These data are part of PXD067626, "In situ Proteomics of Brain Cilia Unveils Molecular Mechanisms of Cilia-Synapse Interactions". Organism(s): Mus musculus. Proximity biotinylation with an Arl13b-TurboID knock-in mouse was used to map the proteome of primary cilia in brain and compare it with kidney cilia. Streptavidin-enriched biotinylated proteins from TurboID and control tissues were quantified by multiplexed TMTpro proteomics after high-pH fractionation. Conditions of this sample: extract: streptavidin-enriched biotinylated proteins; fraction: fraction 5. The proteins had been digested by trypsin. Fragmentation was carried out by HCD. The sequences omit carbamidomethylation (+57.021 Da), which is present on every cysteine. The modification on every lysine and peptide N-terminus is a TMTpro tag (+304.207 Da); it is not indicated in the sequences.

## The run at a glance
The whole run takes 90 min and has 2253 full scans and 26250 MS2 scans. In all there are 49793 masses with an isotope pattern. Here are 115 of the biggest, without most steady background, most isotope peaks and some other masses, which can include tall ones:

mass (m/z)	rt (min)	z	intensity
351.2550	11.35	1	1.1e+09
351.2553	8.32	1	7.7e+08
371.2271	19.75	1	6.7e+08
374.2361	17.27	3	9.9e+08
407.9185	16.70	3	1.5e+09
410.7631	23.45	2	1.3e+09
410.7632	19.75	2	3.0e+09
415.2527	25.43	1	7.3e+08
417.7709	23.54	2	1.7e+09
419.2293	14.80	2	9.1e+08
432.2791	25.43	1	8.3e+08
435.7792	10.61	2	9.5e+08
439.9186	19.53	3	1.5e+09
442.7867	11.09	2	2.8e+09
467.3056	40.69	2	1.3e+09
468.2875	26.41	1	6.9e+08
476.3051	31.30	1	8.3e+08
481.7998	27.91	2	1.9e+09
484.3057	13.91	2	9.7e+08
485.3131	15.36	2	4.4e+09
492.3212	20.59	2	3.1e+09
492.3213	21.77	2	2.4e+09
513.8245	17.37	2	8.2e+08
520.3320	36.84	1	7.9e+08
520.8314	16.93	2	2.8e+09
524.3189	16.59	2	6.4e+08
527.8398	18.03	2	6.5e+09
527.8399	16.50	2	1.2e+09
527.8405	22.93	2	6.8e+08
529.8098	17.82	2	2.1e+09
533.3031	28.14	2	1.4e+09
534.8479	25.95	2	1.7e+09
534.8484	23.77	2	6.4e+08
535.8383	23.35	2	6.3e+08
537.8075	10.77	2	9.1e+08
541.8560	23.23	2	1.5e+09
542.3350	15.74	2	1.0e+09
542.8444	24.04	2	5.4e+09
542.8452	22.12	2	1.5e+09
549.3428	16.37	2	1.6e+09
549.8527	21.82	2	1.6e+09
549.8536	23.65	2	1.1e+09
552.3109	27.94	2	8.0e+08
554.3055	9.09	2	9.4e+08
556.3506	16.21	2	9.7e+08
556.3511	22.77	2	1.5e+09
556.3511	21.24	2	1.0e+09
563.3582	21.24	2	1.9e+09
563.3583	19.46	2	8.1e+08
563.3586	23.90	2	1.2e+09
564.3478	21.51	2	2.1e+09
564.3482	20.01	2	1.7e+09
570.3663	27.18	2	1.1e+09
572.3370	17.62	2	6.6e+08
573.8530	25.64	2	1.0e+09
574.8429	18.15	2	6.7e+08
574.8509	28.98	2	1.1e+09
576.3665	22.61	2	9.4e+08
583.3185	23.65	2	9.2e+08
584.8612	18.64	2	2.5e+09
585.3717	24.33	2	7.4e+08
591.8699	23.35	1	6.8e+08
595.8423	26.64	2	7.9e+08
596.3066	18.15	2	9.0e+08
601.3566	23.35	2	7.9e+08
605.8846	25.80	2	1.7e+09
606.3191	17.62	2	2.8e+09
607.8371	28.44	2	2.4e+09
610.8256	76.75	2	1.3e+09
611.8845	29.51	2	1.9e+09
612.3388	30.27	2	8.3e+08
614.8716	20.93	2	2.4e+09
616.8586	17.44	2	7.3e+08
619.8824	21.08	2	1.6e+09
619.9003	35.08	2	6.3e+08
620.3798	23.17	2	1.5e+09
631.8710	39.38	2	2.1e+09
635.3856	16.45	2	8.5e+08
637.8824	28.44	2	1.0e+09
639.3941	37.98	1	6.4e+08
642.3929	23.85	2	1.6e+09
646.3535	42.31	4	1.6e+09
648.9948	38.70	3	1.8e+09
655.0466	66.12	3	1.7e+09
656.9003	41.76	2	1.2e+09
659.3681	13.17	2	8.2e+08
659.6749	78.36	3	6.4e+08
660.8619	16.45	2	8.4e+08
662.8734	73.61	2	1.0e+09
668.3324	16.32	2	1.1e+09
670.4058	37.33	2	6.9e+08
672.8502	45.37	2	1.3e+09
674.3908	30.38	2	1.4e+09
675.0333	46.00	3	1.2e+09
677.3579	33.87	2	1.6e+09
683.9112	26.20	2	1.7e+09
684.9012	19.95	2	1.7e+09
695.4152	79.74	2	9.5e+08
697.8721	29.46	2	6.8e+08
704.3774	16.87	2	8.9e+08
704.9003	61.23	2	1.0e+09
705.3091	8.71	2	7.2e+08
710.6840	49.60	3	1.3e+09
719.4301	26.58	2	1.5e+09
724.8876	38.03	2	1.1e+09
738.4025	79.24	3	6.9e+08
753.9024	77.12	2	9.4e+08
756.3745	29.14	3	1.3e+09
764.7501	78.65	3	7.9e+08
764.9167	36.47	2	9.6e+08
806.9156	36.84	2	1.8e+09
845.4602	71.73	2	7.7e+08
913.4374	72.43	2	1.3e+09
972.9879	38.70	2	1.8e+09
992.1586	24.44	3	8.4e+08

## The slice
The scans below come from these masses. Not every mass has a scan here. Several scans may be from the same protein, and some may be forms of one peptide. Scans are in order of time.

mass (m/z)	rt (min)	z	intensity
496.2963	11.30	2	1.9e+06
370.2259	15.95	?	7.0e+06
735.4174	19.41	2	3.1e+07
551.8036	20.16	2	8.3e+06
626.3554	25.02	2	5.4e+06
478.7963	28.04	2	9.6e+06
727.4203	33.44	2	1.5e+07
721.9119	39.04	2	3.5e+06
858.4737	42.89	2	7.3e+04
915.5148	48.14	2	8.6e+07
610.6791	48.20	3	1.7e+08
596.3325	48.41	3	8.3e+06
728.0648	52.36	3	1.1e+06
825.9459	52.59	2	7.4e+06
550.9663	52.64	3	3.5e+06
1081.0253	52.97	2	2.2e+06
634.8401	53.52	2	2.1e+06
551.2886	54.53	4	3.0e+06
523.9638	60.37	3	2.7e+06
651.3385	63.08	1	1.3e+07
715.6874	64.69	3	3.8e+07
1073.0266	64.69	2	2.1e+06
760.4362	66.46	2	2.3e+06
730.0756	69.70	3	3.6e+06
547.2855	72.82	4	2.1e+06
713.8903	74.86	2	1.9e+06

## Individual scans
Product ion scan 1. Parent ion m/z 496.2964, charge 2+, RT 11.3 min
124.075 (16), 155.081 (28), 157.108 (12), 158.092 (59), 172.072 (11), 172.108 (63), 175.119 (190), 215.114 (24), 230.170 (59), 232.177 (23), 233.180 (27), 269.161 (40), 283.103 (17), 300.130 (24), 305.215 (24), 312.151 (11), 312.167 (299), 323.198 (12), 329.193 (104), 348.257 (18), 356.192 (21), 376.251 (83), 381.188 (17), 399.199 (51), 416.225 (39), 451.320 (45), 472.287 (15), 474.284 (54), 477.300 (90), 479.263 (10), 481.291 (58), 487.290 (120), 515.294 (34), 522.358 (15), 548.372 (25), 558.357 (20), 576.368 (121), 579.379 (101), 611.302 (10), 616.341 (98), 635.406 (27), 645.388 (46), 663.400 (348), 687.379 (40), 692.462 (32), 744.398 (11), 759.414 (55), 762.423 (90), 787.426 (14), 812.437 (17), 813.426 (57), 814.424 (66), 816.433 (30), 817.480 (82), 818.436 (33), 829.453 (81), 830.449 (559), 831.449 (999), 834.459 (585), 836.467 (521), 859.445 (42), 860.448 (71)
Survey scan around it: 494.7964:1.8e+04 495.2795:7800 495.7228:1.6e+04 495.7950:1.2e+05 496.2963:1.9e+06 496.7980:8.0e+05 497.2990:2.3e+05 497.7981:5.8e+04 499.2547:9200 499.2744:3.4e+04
Peptide candidates:
1) ATVSPGR, high, 98%
Fragment annotation:
157.108  y1-18
158.092  y1-17
175.119  y1
215.114  y2-17
305.215  cleaved tag
312.167  y3-17
329.193  y3
348.257  a1
376.251  b1
399.199  y4-17
416.225  y4
477.300  b2
487.290  prec-18(2+)
515.294  y5
548.372  a3
558.357  b3-18
576.368  b3
616.341  y6
635.406  a4
645.388  b4-18
663.400  b4
817.480  b6

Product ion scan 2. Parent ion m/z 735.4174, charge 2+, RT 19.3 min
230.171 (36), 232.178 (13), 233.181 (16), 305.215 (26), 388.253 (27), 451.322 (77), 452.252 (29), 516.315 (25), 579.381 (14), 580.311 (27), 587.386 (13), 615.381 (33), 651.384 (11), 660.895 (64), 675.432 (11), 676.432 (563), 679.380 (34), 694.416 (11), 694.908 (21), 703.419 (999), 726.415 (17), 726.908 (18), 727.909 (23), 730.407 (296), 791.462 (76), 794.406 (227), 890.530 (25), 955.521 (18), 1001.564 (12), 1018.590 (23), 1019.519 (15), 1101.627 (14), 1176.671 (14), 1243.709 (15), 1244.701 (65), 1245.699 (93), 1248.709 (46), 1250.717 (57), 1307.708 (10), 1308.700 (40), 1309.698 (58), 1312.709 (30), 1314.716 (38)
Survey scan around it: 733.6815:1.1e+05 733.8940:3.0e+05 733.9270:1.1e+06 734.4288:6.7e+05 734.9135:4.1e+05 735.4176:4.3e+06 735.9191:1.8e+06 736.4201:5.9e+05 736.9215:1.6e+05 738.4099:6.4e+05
Peptide candidates:
1) M(+15.99)QVDPQK, high, 99%
Fragment annotation:
305.215  cleaved tag
451.322  y1
452.252  b1
516.315  b2-64
579.381  y2
580.311  b2
615.381  b3-64
651.384  a3
676.432  y3
679.380  b3
703.419  prec-64(2+)
726.415  prec-18(2+)
726.908  prec-17(2+)
730.407  b4-64
791.462  y4
794.406  b4
890.530  y5
955.521  b6-64
1001.564  y6-17
1018.590  y6
1019.519  b6

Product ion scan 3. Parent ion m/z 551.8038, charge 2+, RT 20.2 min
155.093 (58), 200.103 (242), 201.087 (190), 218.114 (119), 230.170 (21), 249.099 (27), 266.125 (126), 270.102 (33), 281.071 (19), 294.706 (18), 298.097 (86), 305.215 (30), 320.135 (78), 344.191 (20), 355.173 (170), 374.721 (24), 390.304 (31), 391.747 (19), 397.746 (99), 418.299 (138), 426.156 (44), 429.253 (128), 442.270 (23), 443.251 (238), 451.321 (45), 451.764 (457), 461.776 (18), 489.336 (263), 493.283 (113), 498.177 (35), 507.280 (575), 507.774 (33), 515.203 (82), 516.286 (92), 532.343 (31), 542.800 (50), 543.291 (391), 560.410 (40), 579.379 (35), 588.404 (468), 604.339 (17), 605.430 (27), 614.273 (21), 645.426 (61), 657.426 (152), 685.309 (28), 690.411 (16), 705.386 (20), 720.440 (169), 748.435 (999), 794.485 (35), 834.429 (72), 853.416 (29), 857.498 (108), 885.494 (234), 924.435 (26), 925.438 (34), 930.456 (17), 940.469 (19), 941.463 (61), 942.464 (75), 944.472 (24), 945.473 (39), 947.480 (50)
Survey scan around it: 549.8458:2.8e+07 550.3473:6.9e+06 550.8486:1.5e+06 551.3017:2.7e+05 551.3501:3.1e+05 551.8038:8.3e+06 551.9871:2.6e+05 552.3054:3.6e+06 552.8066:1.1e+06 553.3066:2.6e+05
Peptide candidates:
1) LAVCHQA, high, 99%
Fragment annotation:
200.103  y2-18
201.087  y2-17
218.114  y2
266.125  int HQ
270.102  int CH-28
298.097  int CH
305.215  cleaved tag
355.173  y3
390.304  a1
418.299  b1
426.156  int CHQ
443.251  b5(2+)
489.336  b2
498.177  y4-17
507.280  b6(2+)
515.203  y4
542.800  prec-18(2+)
543.291  prec-17(2+)
560.410  a3
588.404  b3
614.273  y5
685.309  y6
720.440  a4
748.435  b4
857.498  a5
885.494  b5

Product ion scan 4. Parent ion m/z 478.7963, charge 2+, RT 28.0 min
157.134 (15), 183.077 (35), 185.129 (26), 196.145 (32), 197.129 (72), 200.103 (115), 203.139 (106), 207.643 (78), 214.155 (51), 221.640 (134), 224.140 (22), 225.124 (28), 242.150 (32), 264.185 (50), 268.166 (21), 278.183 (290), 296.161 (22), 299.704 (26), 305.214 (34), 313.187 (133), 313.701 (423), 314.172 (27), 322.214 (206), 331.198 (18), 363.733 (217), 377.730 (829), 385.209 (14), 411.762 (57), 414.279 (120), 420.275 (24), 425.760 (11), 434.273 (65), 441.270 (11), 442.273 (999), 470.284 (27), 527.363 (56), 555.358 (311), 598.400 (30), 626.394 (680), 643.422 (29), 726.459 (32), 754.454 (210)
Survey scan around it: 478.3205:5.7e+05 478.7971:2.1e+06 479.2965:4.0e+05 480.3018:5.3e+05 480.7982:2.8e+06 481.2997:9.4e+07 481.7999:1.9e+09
Peptide candidates:
1) HLAAAAV, medium, 75%
Fragment annotation:
242.150  y3-18
305.214  cleaved tag
313.187  y4-18
331.198  y4
414.279  a1
442.273  b1
470.284  prec-17(2+)
527.363  a2
555.358  b2
598.400  a3
626.394  b3

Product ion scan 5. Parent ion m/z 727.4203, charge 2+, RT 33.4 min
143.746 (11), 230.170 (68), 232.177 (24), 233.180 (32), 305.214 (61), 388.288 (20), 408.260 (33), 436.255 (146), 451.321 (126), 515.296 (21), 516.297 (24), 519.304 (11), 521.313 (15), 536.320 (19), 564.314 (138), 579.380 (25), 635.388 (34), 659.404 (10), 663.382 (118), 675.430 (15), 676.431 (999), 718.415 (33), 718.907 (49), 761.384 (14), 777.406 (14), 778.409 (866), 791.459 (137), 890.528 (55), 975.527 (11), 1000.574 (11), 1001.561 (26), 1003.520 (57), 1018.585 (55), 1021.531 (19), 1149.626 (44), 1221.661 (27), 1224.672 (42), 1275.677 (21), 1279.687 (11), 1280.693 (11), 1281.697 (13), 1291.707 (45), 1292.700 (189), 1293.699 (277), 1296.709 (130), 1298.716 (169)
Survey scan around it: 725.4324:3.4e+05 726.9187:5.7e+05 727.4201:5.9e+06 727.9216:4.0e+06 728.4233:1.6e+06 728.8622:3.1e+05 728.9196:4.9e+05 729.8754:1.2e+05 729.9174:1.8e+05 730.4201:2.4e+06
Relative to scan 2, the neutral mass is about 15.99 Da lighter. Recurring here: that scan's y1, y2, y3, y4, y5 and y6. Moved by the same mass: scan 2's b1 to 436.255, b2 to 564.314, b3 to 663.382, b4 to 778.409, b6 to 1003.520.
Peptide candidates:
1) MQVDPQK, high, 99%
Fragment annotation:
305.214  cleaved tag
408.260  a1
436.255  b1
451.321  y1
536.320  a2
564.314  b2
579.380  y2
635.388  a3
659.404  y3-17
663.382  b3
676.431  y3
718.415  prec-18(2+)
718.907  prec-17(2+)
761.384  b4-17
778.409  b4
791.459  y4
890.528  y5
975.527  a6
1000.574  y6-18
1001.561  y6-17
1003.520  b6
1018.585  y6

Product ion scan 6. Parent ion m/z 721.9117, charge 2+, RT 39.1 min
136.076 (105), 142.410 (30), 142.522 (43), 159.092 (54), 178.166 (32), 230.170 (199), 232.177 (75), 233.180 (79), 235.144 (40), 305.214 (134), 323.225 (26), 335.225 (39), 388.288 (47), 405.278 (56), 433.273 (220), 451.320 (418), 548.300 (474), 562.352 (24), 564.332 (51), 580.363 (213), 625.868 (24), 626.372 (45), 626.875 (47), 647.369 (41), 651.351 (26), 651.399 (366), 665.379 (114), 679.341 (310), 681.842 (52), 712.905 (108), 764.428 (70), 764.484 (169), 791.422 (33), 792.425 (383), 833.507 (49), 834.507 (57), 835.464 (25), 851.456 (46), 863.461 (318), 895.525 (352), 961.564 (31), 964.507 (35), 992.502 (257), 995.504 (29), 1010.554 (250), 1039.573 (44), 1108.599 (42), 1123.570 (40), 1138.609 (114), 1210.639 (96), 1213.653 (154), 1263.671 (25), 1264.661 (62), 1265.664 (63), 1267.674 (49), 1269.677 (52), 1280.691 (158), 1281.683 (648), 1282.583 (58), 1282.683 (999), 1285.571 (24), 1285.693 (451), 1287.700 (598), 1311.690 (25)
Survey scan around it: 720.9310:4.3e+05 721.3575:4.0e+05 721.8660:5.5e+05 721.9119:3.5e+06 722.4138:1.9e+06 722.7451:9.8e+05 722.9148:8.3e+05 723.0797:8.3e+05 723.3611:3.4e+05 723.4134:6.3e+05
Peptide candidates:
1) QDMLAEK, high, 99%
Fragment annotation:
305.214  cleaved tag
405.278  a1
433.273  b1
451.320  y1
548.300  b2
562.352  y2-18
580.363  y2
651.351  a3
651.399  y3
679.341  b3
712.905  prec-18(2+)
764.428  a4
764.484  y4
792.425  b4
835.464  a5
863.461  b5
895.525  y5
964.507  a6
992.502  b6
1010.554  y6

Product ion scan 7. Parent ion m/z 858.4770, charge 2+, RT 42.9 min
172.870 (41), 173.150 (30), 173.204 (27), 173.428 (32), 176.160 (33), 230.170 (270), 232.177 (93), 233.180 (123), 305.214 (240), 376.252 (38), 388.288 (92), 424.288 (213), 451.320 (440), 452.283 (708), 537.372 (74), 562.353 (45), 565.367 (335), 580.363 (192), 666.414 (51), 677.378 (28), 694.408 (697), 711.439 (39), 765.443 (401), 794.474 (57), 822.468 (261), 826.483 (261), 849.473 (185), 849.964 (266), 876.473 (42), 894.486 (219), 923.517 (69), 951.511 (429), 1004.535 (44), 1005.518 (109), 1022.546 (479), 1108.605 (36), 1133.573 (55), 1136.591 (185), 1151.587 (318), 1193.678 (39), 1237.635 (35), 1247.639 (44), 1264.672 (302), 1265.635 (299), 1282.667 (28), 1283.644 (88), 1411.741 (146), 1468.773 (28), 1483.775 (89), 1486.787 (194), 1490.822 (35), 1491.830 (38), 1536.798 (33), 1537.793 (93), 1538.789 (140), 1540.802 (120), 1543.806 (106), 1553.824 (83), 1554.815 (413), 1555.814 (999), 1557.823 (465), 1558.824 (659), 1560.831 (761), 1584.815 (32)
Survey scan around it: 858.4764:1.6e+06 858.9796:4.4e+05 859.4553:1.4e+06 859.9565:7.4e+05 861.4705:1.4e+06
Peptide candidates:
1) FIEQEANEK, high, 99%
Fragment annotation:
305.214  cleaved tag
424.288  a1
451.320  y1
452.283  b1
537.372  a2
562.353  y2-18
565.367  b2
580.363  y2
666.414  a3
677.378  y3-17
694.408  b3
765.443  y4
794.474  a4
822.468  b4
849.473  prec-18(2+)
849.964  prec-17(2+)
876.473  y5-18
894.486  y5
923.517  a5
951.511  b5
1004.535  b6-18
1005.518  b6-17
1022.546  b6
1133.573  y7-18
1136.591  b7
1151.587  y7
1237.635  a8
1264.672  y8
1265.635  b8

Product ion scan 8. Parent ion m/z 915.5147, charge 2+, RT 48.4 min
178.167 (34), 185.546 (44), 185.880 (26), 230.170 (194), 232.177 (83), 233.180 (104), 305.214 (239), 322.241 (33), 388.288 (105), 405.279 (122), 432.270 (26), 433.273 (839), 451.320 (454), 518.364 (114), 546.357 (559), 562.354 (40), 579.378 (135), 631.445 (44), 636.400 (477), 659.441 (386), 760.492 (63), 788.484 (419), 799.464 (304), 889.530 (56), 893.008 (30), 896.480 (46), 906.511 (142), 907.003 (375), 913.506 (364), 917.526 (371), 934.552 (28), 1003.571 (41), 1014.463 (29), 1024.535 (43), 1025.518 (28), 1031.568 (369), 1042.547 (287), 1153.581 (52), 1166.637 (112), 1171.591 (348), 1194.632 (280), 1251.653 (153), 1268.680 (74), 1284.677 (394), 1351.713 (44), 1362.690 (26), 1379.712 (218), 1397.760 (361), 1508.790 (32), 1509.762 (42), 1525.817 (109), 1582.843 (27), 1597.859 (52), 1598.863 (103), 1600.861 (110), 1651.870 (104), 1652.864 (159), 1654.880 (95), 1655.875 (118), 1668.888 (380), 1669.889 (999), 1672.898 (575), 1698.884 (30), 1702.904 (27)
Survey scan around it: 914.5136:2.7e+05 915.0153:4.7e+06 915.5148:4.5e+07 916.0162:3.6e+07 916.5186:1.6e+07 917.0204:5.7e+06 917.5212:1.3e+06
Peptide candidates:
1) QILEENYGQK, high, 99%
Fragment annotation:
305.214  cleaved tag
405.279  a1
433.273  b1
451.320  y1
518.364  a2
546.357  b2
562.354  y2-17
579.378  y2
631.445  a3
636.400  y3
659.441  b3
760.492  a4
788.484  b4
799.464  y4
889.530  a5
896.480  y5-17
906.511  prec-18(2+)
907.003  prec-17(2+)
913.506  y5
917.526  b5
1003.571  a6
1024.535  y6-18
1025.518  y6-17
1031.568  b6
1042.547  y6
1153.581  y7-18
1166.637  a7
1171.591  y7
1194.632  b7
1251.653  b8
1284.677  y8
1351.713  a9
1362.690  b9-17
1379.712  b9
1397.760  y9

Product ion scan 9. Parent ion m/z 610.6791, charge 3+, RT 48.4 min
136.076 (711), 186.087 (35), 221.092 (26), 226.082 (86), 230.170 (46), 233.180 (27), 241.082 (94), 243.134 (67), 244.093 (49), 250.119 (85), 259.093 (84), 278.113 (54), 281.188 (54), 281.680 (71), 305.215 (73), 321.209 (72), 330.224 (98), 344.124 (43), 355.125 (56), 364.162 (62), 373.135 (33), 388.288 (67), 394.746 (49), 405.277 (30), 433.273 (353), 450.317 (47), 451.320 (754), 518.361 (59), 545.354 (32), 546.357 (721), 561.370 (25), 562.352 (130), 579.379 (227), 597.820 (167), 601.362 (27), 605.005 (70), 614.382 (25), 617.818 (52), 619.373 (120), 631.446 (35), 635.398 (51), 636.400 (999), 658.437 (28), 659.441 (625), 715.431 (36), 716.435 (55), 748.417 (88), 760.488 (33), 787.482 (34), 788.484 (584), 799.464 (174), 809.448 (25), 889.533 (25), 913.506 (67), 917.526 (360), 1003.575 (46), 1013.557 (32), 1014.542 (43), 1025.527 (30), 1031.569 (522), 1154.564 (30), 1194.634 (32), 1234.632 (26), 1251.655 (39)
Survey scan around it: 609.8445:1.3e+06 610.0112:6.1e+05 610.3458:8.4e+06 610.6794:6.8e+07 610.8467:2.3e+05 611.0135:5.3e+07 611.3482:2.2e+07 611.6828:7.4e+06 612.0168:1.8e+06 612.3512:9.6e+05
Same neutral mass as scan 8, in a different charge state and at about the same time. Recurring here: that scan's b6, b7, b8, y1, y2, y3, y4 and y5.
Peptide candidates:
1) QILEENYGQK, high, 99%
Fragment annotation:
136.076  Y immonium
186.087  int GQ
221.092  int YG
226.082  int EN-18
241.082  int EE-18
243.134  int LE
244.093  int EN
250.119  int NY-28
259.093  int EE
278.113  int NY
281.680  y2-17(2+)
305.215  cleaved tag
355.125  int EEN-18
373.135  int EEN
405.277  a1
433.273  b1
451.320  y1
518.361  a2
546.357  b2
561.370  y2-18
562.352  y2-17
579.379  y2
605.005  prec-17(3+)
619.373  y3-17
631.446  a3
636.400  y3
659.441  b3
760.488  a4
788.484  b4
799.464  y4
889.533  a5
913.506  y5
917.526  b5
1003.575  a6
1013.557  b6-18
1014.542  b6-17
1025.527  y6-17
1031.569  b6
1154.564  y7-17
1194.634  b7
1234.632  b8-17
1251.655  b8

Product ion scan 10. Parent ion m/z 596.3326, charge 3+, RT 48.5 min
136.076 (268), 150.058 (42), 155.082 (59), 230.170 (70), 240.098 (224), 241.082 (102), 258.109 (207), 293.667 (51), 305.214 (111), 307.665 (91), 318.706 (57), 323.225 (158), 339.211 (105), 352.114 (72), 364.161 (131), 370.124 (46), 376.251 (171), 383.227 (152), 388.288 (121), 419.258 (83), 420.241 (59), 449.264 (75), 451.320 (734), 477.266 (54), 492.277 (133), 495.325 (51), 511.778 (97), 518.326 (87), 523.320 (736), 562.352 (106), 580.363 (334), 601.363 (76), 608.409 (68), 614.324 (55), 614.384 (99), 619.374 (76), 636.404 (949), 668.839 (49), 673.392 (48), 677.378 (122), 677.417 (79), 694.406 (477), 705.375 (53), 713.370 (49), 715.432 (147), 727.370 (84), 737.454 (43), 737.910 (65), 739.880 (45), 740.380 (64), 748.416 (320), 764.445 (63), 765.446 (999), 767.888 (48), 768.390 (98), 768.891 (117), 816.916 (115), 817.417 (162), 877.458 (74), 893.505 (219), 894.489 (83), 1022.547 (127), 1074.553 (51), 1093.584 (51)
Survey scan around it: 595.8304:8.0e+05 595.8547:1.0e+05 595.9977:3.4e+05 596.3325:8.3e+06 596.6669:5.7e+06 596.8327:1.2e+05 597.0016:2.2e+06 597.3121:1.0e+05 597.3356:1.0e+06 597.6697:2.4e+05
Relative to scan 7, the neutral mass is about 71.04 Da heavier. Recurring here: that scan's y1, y2 and y5. Moved by the same mass: scan 7's b1 to 523.320 (b2 here), b2 to 636.404 (b3 here), b3 to 765.446 (b4 here), b4 to 893.505 (b5 here), b5 to 1022.547 (b6 here).
Peptide candidates:
1) AFIEQEANEK, high, 99%
Fragment annotation:
240.098  int EQ-18
258.109  int EQ
305.214  cleaved tag
376.251  b1
383.227  y4(2+)
451.320  y1
495.325  a2
511.778  y6(2+)
523.320  b2
562.352  y2-18
580.363  y2
608.409  a3
636.404  b3
677.378  y3-17
694.406  y3
737.454  a4
748.416  y4-17
765.446  b4
877.458  y5-17
893.505  b5
894.489  y5
1022.547  b6
1093.584  b7

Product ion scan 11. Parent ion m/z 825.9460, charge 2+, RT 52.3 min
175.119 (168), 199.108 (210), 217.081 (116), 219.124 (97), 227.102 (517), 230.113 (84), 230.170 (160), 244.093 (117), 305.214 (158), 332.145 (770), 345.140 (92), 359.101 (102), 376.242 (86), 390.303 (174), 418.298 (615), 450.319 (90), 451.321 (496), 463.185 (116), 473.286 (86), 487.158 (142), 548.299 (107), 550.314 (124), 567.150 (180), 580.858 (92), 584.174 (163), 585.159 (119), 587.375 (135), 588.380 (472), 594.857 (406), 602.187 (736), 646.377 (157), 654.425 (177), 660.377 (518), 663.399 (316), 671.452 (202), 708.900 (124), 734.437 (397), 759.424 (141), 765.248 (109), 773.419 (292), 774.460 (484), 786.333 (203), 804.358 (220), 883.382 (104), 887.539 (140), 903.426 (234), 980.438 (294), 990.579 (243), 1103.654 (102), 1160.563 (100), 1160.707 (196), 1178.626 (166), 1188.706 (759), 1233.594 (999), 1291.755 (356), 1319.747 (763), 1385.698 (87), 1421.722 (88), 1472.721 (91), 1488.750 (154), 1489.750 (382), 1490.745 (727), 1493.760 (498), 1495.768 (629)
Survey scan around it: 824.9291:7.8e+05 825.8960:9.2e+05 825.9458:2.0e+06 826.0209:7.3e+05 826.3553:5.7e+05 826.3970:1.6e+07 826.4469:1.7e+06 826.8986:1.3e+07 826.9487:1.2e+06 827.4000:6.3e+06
Peptide candidates:
1) LPRPPPPEMPES, high, 99%
Fragment annotation:
217.081  y2-18
305.214  cleaved tag
332.145  y3
390.303  a1
418.298  b1
463.185  y4
594.857  b8(2+)
654.425  b3-17
660.377  b9(2+)
671.452  b3
708.900  b10(2+)
773.419  b11(2+)
786.333  y7
883.382  y8
980.438  y9
1160.707  a8
1188.706  b8
1233.594  y11
1291.755  a9
1319.747  b9

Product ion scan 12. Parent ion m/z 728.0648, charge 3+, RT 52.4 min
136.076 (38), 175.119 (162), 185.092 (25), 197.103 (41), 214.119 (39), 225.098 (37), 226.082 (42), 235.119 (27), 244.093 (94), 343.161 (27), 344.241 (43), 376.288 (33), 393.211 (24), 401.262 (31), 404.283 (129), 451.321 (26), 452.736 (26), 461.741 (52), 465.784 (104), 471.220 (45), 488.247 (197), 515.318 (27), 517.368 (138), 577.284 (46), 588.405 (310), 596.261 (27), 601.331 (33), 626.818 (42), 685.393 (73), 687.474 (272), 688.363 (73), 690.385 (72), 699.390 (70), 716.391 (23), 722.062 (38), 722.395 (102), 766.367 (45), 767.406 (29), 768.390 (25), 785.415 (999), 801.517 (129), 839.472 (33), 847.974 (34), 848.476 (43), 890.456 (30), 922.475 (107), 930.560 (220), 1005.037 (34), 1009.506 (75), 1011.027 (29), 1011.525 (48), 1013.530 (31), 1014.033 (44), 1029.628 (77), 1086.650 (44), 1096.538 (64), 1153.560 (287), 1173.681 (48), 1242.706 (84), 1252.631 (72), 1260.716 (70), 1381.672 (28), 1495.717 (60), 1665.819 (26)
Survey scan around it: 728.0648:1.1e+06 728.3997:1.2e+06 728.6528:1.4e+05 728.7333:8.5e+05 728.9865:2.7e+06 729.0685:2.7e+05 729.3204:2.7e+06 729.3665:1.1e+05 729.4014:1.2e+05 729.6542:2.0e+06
Peptide candidates:
1) VIAVNEVGSSHPSLPSER, high, 99%
Fragment annotation:
175.119  y1
185.092  int PS
197.103  int SH-28
214.119  int VN
225.098  int SH
226.082  int NE-18
235.119  int HP
244.093  int NE
343.161  int VNE
376.288  a1
393.211  y7(2+)
404.283  b1
452.736  y8-18(2+)
461.741  y8(2+)
471.220  y4-17
488.247  y4
517.368  b2
577.284  y11(2+)
588.405  b3
601.331  y5
626.818  y12(2+)
687.474  b4
688.363  y6
690.385  b11-18(2+)
699.390  b11(2+)
722.062  prec-18(3+)
722.395  prec-17(3+)
767.406  y7-18
768.390  y7-17
785.415  y7
801.517  b5
847.974  b14(2+)
848.476  b14(2+) iso1
922.475  y8
930.560  b6
1009.506  y9
1029.628  b7
1086.650  b8
1096.538  y10
1153.560  y11
1173.681  b9
1242.706  b10-18
1252.631  y12
1260.716  b10
1381.672  y13
1495.717  y14
1665.819  y16

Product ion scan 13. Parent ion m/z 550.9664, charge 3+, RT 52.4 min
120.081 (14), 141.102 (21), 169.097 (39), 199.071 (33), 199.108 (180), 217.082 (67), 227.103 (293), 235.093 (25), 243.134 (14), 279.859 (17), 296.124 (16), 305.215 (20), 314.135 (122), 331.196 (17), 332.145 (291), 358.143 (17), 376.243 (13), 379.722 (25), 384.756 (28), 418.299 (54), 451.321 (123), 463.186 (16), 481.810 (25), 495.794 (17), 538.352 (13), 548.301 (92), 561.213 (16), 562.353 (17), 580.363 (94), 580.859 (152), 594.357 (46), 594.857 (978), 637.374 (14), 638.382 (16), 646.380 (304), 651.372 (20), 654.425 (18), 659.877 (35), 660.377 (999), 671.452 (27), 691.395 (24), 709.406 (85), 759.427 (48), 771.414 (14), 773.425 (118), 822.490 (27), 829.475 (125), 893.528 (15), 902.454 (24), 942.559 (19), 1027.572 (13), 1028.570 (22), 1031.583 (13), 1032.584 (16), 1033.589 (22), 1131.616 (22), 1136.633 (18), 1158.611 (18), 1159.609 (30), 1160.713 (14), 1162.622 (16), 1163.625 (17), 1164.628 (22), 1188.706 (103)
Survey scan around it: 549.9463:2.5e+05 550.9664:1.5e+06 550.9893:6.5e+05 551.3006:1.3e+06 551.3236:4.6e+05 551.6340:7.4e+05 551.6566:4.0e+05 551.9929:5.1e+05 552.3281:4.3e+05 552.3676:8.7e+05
The same neutral mass as scan 11, at another charge and at about the same time. Recurring here: that scan's b1, b3, b8, b8(2+), b9(2+), b11(2+), y3 and y4.
Peptide candidates:
1) LPRPPPPEMPES, high, 99%
Fragment annotation:
199.108  int PE-28
217.082  y2-18
227.103  int PE
235.093  y2
305.215  cleaved tag
314.135  y3-18
332.145  y3
358.143  int PEM
376.243  b4-17(2+)
384.756  b4(2+)
418.299  b1
463.186  y4
481.810  b6(2+)
594.857  b8(2+)
651.372  b9-18(2+)
654.425  b3-17
660.377  b9(2+)
671.452  b3
773.425  b11(2+)
1160.713  a8
1188.706  b8

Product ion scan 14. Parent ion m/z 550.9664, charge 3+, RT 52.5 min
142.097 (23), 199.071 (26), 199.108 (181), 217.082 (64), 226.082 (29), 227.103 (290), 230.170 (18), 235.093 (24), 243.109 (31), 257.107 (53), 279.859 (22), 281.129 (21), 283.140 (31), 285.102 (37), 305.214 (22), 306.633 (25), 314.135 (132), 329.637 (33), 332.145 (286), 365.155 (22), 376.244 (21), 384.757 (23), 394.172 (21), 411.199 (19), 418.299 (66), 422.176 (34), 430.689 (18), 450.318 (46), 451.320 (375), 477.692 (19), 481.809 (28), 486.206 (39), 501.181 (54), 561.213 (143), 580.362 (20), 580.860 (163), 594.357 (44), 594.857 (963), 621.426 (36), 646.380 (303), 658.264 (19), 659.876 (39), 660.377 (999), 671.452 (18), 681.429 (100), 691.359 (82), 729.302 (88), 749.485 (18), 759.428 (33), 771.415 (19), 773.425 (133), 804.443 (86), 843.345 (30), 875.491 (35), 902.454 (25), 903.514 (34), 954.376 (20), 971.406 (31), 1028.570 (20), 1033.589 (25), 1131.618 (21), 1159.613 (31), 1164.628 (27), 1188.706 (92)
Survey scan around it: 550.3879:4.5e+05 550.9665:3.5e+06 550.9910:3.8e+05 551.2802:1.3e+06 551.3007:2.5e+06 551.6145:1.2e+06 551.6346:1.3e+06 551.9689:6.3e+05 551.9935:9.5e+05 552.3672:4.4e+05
Same precursor as scan 13 and at about the same time. Shared peaks include that scan's b4(2+), b6(2+), b8, b8(2+), b9(2+), b11(2+), y2 and y3.
Peptide candidates:
1) LPRPPPPEMPES, high, 99%
Fragment annotation:
199.108  int PE-28
217.082  y2-18
227.103  int PE
235.093  y2
305.214  cleaved tag
314.135  y3-18
332.145  y3
376.244  b4-17(2+)
384.757  b4(2+)
418.299  b1
481.809  b6(2+)
594.857  b8(2+)
660.377  b9(2+)
671.452  b3
773.425  b11(2+)
1188.706  b8

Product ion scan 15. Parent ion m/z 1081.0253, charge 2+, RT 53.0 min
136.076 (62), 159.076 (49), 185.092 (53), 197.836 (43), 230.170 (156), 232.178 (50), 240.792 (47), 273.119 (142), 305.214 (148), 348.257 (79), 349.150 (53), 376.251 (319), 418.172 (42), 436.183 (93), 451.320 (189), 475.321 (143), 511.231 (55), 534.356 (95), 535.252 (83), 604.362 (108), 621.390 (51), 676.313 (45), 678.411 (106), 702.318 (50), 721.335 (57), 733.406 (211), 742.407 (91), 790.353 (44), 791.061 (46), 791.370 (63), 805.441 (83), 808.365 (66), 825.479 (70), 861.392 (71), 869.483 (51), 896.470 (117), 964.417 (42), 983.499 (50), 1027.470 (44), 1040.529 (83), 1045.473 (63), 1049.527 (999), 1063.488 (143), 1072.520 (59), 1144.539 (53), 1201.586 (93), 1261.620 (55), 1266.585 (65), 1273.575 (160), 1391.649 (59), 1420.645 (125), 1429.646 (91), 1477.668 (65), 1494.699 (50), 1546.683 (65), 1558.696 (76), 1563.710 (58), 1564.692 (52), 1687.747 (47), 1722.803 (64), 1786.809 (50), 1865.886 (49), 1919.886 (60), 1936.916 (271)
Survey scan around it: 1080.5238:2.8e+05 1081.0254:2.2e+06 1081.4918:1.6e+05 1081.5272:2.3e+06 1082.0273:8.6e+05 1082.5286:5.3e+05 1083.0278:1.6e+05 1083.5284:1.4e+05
Peptide candidates:
1) AVEEYSCEFGSM(+15.99)K, high, 99%
Fragment annotation:
136.076  Y immonium
305.214  cleaved tag
348.257  a1
376.251  b1
451.320  y1
475.321  b2
534.356  y2-64
604.362  b3
621.390  y3-64
678.411  y4-64
733.406  b4
742.407  y4
825.479  y5-64
896.470  b5
983.499  b6
1072.520  prec-17(2+)
1201.586  y8-64

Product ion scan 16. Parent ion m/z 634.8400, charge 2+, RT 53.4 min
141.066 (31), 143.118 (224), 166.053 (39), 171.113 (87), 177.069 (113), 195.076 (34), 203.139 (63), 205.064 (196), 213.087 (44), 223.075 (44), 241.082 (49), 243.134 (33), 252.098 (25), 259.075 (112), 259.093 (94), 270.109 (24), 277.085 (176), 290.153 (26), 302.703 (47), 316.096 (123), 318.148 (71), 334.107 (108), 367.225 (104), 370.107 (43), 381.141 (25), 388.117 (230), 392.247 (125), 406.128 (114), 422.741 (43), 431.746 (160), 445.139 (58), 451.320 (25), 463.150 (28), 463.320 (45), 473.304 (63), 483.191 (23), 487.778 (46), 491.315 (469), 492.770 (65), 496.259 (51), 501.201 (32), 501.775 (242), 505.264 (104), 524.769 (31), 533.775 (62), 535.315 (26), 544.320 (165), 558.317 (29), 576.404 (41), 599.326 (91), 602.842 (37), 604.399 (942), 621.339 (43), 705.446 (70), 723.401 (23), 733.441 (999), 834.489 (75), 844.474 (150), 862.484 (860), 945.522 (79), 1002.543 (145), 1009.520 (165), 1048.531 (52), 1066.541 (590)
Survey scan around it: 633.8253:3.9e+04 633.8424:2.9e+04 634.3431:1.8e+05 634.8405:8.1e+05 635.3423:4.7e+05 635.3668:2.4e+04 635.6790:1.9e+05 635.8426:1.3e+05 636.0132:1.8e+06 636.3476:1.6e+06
Peptide candidates:
1) SVLEEM(+15.99)GLA, high, 99%
Fragment annotation:
143.118  int GL-28
171.113  int GL
177.069  int M(+15.99)G-28
203.139  y2
205.064  int M(+15.99)G
241.082  int EE-18
243.134  int LE
259.075  int EM(+15.99)-18
259.093  int EE
277.085  int EM(+15.99)
316.096  int EM(+15.99)G-18
318.148  int M(+15.99)GL
334.107  int EM(+15.99)G
388.117  int EEM(+15.99)-18
392.247  b1
406.128  int EEM(+15.99)
463.150  int EEM(+15.99)G
463.320  a2
473.304  b2-18
491.315  b2
576.404  a3
602.842  prec-64(2+)
604.399  b3
705.446  a4
733.441  b4
834.489  a5
844.474  b5-18
862.484  b5
945.522  b6-64
1002.543  b7-64
1009.520  b6
1048.531  b7-18
1066.541  b7

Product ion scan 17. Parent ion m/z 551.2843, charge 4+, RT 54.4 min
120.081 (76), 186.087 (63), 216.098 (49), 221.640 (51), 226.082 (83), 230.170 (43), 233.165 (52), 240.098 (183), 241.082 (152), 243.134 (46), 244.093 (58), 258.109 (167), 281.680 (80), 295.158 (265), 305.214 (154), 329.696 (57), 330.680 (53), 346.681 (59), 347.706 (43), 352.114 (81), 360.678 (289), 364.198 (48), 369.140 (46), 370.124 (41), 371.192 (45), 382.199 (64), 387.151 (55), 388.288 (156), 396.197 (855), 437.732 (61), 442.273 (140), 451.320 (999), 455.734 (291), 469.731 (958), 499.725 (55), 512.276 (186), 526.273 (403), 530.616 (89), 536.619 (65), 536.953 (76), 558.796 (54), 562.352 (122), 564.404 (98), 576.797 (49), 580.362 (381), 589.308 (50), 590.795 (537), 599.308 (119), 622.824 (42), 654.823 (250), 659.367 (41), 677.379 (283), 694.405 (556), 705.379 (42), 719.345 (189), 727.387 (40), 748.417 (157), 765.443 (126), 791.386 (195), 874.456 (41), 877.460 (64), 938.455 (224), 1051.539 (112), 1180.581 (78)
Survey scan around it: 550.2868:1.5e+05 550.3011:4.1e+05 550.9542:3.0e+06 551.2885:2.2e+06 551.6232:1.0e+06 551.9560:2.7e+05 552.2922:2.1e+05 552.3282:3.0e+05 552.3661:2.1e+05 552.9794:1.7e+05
Compared with scan 10, this peptide measures about 415.13 Da heavier. Shared peaks include that scan's y1, y2 and y3. Moved by the same mass: scan 10's b1 to 791.386 (b4 here), b2 to 938.455 (b5 here), b3 to 1051.539 (b6 here), b4 to 1180.581 (b7 here).
Peptide candidates:
1) HM(+15.99)MAFIEQEANEK, high, 98%
Fragment annotation:
120.081  F immonium
186.087  int AN
216.098  int NE-28
221.640  b1(2+)
226.082  int NE-18
240.098  int EQ-18
243.134  int IE
244.093  int NE
258.109  int EQ
281.680  y2-18(2+)
295.158  b2(2+)
305.214  cleaved tag
347.706  y3(2+)
360.678  b3(2+)
369.140  int EQE-18
371.192  int IEQ
387.151  int EQE
396.197  b4(2+)
442.273  b1
451.320  y1
469.731  b5(2+)
526.273  b6(2+)
562.352  y2-18
580.362  y2
589.308  b2
590.795  b7(2+)
654.823  b8(2+)
677.379  y3-17
694.405  y3
719.345  b9(2+)
727.387  b4-64
748.417  y4-17
765.443  y4
791.386  b4
874.456  b5-64
877.460  y5-17
938.455  b5
1051.539  b6
1180.581  b7

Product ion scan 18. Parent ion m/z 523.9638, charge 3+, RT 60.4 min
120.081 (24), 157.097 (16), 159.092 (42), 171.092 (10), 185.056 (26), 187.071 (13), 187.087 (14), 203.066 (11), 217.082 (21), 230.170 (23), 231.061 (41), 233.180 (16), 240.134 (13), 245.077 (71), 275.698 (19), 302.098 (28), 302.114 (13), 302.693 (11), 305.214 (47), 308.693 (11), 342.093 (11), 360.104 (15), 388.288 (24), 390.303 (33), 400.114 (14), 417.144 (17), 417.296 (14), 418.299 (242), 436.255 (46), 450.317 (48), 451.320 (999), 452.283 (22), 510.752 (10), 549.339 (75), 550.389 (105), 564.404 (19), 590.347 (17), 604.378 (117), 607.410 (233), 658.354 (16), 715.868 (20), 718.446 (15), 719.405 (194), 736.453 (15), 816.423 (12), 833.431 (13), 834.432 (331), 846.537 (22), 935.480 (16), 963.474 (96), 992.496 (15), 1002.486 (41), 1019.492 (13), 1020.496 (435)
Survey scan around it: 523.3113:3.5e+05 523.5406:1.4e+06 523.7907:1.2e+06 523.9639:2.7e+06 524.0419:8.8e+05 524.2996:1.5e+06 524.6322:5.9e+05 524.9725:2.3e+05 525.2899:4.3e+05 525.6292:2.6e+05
Peptide candidates:
1) LWDDEGVK, high, 99%
Fragment annotation:
157.097  int GV
159.092  W immonium
187.071  int EG
203.066  int DD-28
217.082  int DE-28
231.061  int DD
245.077  int DE
275.698  y2(2+)
302.098  int DEG
302.114  int WD
305.214  cleaved tag
342.093  int DDE-18
360.104  int DDE
390.303  a1
418.299  b1
451.320  y1
550.389  y2
604.378  b2
607.410  y3
718.446  y4-18
719.405  b3
736.453  y4
816.423  b4-18
834.432  b4
935.480  a5
963.474  b5
992.496  a6
1002.486  b6-18
1020.496  b6

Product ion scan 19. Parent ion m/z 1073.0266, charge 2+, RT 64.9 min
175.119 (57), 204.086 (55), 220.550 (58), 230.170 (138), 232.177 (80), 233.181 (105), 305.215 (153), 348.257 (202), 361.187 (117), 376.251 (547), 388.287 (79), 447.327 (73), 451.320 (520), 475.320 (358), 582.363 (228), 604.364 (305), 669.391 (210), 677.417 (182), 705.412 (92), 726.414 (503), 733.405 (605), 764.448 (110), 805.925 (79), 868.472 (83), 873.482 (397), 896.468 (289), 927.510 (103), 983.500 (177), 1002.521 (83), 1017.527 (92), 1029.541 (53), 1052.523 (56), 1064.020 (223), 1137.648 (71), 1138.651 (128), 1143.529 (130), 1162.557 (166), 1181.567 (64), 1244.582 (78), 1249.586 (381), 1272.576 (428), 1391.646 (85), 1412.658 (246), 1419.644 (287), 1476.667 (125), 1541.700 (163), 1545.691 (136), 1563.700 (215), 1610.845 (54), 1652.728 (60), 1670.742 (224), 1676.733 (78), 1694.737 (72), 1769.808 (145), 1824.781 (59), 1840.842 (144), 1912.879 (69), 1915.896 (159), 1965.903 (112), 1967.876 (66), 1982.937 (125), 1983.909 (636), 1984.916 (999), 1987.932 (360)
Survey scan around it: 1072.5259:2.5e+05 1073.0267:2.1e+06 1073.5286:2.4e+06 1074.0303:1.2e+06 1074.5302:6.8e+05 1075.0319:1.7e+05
Against scan 15, the neutral mass is about 16.00 Da lighter. The peaks in common include that scan's b1, b2, b3, b4, b5, b6 and y1. Shifted by that mass: that scan's y4 to 726.414.
Peptide candidates:
1) AVEEYSCEFGSMK, high, 99%
Fragment annotation:
305.215  cleaved tag
348.257  a1
376.251  b1
447.327  a2
451.320  y1
475.320  b2
582.363  y2
604.364  b3
669.391  y3
705.412  a4
726.414  y4
733.405  b4
868.472  a5
873.482  y5
896.468  b5
983.500  b6
1002.521  y6
1064.020  prec-18(2+)
1143.529  b7
1162.557  y7
1244.582  a8
1249.586  y8
1272.576  b8
1391.646  a9
1412.658  y9
1419.644  b9
1476.667  b10
1541.700  y10
1545.691  b11-18
1563.700  b11
1652.728  y11-18
1670.742  y11
1676.733  b12-18
1694.737  b12
1769.808  y12

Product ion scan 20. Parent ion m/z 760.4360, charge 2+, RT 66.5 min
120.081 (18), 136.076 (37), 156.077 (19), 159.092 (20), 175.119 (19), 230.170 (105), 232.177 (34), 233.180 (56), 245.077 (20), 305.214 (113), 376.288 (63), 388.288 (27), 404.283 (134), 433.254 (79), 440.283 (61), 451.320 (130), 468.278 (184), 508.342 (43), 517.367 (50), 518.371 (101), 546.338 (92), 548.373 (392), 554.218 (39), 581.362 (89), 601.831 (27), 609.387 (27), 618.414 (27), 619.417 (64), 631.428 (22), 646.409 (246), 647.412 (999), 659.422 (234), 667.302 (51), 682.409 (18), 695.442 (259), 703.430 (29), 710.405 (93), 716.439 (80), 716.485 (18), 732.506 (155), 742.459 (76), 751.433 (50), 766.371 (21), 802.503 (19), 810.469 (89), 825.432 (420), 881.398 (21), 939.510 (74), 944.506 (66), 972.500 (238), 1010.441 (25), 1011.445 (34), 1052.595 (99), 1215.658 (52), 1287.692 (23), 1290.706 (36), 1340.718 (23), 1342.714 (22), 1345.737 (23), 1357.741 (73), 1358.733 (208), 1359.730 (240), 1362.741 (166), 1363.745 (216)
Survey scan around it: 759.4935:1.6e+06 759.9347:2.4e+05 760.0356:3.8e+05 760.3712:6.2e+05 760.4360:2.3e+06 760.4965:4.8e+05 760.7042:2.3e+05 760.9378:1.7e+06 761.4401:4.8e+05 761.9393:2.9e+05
Peptide candidates:
1) YLEDFPK, high, 99%
Fragment annotation:
120.081  F immonium
136.076  Y immonium
305.214  cleaved tag
440.283  a1
451.320  y1
468.278  b1
548.373  y2
581.362  b2
682.409  a3
695.442  y3
710.405  b3
751.433  prec-18(2+)
810.469  y4
825.432  b4
939.510  y5
944.506  a5
972.500  b5
1052.595  y6

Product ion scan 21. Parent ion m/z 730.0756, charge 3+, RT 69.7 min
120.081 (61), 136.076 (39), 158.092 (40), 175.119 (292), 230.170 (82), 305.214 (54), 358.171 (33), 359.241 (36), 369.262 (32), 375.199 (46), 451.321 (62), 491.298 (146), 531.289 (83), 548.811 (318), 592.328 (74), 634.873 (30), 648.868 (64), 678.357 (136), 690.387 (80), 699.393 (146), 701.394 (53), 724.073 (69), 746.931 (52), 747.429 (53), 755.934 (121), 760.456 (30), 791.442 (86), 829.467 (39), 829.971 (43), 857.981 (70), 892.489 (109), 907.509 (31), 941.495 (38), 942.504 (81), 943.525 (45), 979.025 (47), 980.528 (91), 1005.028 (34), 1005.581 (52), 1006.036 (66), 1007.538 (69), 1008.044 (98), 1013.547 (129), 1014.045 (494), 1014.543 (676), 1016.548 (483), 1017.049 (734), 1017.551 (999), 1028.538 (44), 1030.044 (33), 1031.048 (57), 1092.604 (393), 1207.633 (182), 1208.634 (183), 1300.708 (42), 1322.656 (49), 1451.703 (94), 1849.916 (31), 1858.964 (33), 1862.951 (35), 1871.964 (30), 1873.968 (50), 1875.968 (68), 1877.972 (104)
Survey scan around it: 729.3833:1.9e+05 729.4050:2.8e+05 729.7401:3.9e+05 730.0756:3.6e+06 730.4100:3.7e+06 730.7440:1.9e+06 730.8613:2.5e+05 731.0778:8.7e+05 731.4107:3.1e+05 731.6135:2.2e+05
Peptide candidates:
1) KEDDSLTIFGVAER, high, 99%
Fragment annotation:
120.081  F immonium
158.092  y1-17
175.119  y1
305.214  cleaved tag
358.171  y3-17
369.262  b1(2+)
375.199  y3
491.298  b3(2+)
531.289  y5
548.811  b4(2+)
592.328  b5(2+)
648.868  b6(2+)
678.357  y6
690.387  b7-18(2+)
699.393  b7(2+)
724.073  prec-18(3+)
746.931  b8-18(2+)
747.429  b8-17(2+)
755.934  b8(2+)
791.442  y7
829.467  b9(2+)
829.971  b9(2+) iso1
857.981  b10(2+)
892.489  y8
907.509  b11(2+)
1005.581  y9
1092.604  y10
1207.633  y11
1208.634  y11 iso1
1322.656  y12
1451.703  y13

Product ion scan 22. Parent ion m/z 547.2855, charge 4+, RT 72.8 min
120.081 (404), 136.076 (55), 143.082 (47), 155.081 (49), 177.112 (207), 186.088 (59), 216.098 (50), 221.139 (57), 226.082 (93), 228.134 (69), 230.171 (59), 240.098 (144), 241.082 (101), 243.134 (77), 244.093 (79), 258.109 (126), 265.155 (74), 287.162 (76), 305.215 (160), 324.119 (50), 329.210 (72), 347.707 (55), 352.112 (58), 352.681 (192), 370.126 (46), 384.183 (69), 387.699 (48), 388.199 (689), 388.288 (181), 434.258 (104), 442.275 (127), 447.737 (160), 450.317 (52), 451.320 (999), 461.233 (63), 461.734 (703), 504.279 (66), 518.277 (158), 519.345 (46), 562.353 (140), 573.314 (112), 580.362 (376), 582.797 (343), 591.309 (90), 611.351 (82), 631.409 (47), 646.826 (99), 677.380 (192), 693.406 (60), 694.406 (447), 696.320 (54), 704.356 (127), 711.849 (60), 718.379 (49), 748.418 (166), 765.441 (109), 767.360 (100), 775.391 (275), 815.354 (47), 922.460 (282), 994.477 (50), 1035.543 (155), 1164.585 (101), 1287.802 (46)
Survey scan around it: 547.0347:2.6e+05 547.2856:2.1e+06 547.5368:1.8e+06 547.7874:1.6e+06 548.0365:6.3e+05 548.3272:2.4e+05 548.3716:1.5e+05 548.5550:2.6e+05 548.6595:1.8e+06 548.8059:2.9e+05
Relative to scan 17, the neutral mass is about 16.00 Da lighter. Shared peaks include that scan's b1, y1, y2, y3, y3(2+) and y4. Moved by the same mass, divided by the ion's charge: that scan's b2 to 573.314, b2(2+) to 287.162, b3(2+) to 352.681, b4 to 775.391, b4(2+) to 388.199.
Peptide candidates:
1) HMMAFIEQEANEK, high, 99%
Fragment annotation:
120.081  F immonium
186.088  int AN
216.098  int NE-28
226.082  int NE-18
240.098  int EQ-18
243.134  int IE
244.093  int NE
258.109  int EQ
287.162  b2(2+)
305.215  cleaved tag
347.707  y3(2+)
352.681  b3(2+)
388.199  b4(2+)
442.275  b1
451.320  y1
461.734  b5(2+)
518.277  b6(2+)
562.353  y2-18
573.314  b2
580.362  y2
582.797  b7(2+)
646.826  b8(2+)
677.380  y3-17
694.406  y3
704.356  b3
748.418  y4-17
765.441  y4
775.391  b4
922.460  b5
1035.543  b6
1164.585  b7

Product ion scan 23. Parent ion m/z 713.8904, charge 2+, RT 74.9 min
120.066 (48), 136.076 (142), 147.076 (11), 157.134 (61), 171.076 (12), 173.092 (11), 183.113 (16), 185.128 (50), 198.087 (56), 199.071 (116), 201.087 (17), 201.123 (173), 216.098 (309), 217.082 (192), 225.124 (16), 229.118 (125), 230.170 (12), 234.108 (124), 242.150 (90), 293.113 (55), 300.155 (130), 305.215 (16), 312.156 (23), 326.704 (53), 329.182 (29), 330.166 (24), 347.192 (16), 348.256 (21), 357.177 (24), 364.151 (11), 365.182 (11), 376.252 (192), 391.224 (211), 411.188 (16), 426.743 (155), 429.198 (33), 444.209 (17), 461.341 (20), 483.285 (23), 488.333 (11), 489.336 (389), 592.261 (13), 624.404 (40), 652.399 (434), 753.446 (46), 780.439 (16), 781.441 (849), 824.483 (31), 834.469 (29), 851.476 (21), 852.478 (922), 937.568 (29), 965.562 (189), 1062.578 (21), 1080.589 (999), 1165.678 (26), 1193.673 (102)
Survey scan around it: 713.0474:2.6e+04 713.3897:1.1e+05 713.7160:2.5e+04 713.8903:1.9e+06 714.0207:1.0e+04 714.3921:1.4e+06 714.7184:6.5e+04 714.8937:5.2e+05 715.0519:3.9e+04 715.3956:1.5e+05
Peptide candidates:
1) ALYEALDLQS, high, 99%
Fragment annotation:
136.076  Y immonium
157.134  int AL-28
173.092  int EA-28
185.128  int AL
201.087  int EA
201.123  int LD-28
216.098  y2-18
217.082  y2-17
229.118  int LD
234.108  y2
242.150  int LQ
293.113  int YE
300.155  int ALD
305.215  cleaved tag
329.182  y3-18
330.166  y3-17
347.192  y3
348.256  a1
357.177  int DLQ
364.151  int YEA
376.252  b1
429.198  int EALD
444.209  y4-18
461.341  a2
489.336  b2
624.404  a3
652.399  b3
753.446  a4
781.441  b4
824.483  a5
834.469  b5-18
852.478  b5
937.568  a6
965.562  b6
1062.578  b7-18
1080.589  b7
1165.678  a8
1193.673  b8

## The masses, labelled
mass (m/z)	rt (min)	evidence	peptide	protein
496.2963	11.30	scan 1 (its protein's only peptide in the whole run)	ATVSPGR	Tmem177 (rests on one peptide)
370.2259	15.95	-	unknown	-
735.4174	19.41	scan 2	M(+15.99)QVDPQK	Slc25a3
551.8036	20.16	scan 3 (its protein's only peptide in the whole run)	LAVCHQA	Slc25a18 (rests on one peptide)
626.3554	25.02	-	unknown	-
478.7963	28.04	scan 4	HLAAAAV (uncertain)	Slc25a3, if the peptide is right
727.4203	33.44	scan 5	MQVDPQK	Slc25a3
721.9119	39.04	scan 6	QDMLAEK	Gnal
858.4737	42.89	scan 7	FIEQEANEK	Atp6v1e1 (or a close relative)
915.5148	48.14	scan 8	QILEENYGQK	Fdps
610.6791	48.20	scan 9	QILEENYGQK	Fdps
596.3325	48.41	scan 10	AFIEQEANEK	Atp6v1e1 (or a close relative)
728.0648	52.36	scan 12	VIAVNEVGSSHPSLPSER	Nfasc
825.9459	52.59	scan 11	LPRPPPPEMPES	Slc25a3
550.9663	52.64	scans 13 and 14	LPRPPPPEMPES	Slc25a3
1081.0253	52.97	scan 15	AVEEYSCEFGSM(+15.99)K	Slc25a3
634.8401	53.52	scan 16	SVLEEM(+15.99)GLA	Ap1s1
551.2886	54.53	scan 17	HM(+15.99)MAFIEQEANEK	Atp6v1e1 (or a close relative)
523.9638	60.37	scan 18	LWDDEGVK	Gnal
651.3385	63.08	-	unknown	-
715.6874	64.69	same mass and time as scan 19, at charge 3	AVEEYSCEFGSMK	Slc25a3
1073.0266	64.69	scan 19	AVEEYSCEFGSMK	Slc25a3
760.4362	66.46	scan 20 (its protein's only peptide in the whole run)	YLEDFPK	Mrps31 (rests on one peptide)
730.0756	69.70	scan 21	KEDDSLTIFGVAER	Nfasc
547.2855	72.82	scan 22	HMMAFIEQEANEK	Atp6v1e1 (or a close relative)
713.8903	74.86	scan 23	ALYEALDLQS	Fdps

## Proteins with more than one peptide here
- Scans 2, 5, 11, 13, 14, 15 and 19: 3 peptides of Solute carrier family 25 member 3 (Slc25a3, Q8VEM8). These scans cover residues 46-58, 88-94 and 337-348 of its 357 residues. Scan 4 may belong here too.
- Scans 6 and 18: 2 peptides of Guanine nucleotide-binding protein G(olf) subunit alpha (Gnal, Q8CGK7). These scans cover residues 140-147 and 281-287 of its 381 residues.
- Scans 7, 10, 17 and 22: 3 peptides of V-type proton ATPase subunit E 1 (Atp6v1e1, P50518). These scans cover residues 14-26 of its 226 residues. Each could also come from a close relative.
- Scans 8, 9 and 23: 2 peptides of Farnesyl pyrophosphate synthase (Fdps, Q920E5). These scans cover residues 284-293 and 303-312 of its 353 residues.
- Scans 12 and 21: 2 peptides of Neurofascin (Nfasc, Q810U3). These scans cover residues 572-585 and 702-719 of its 1240 residues.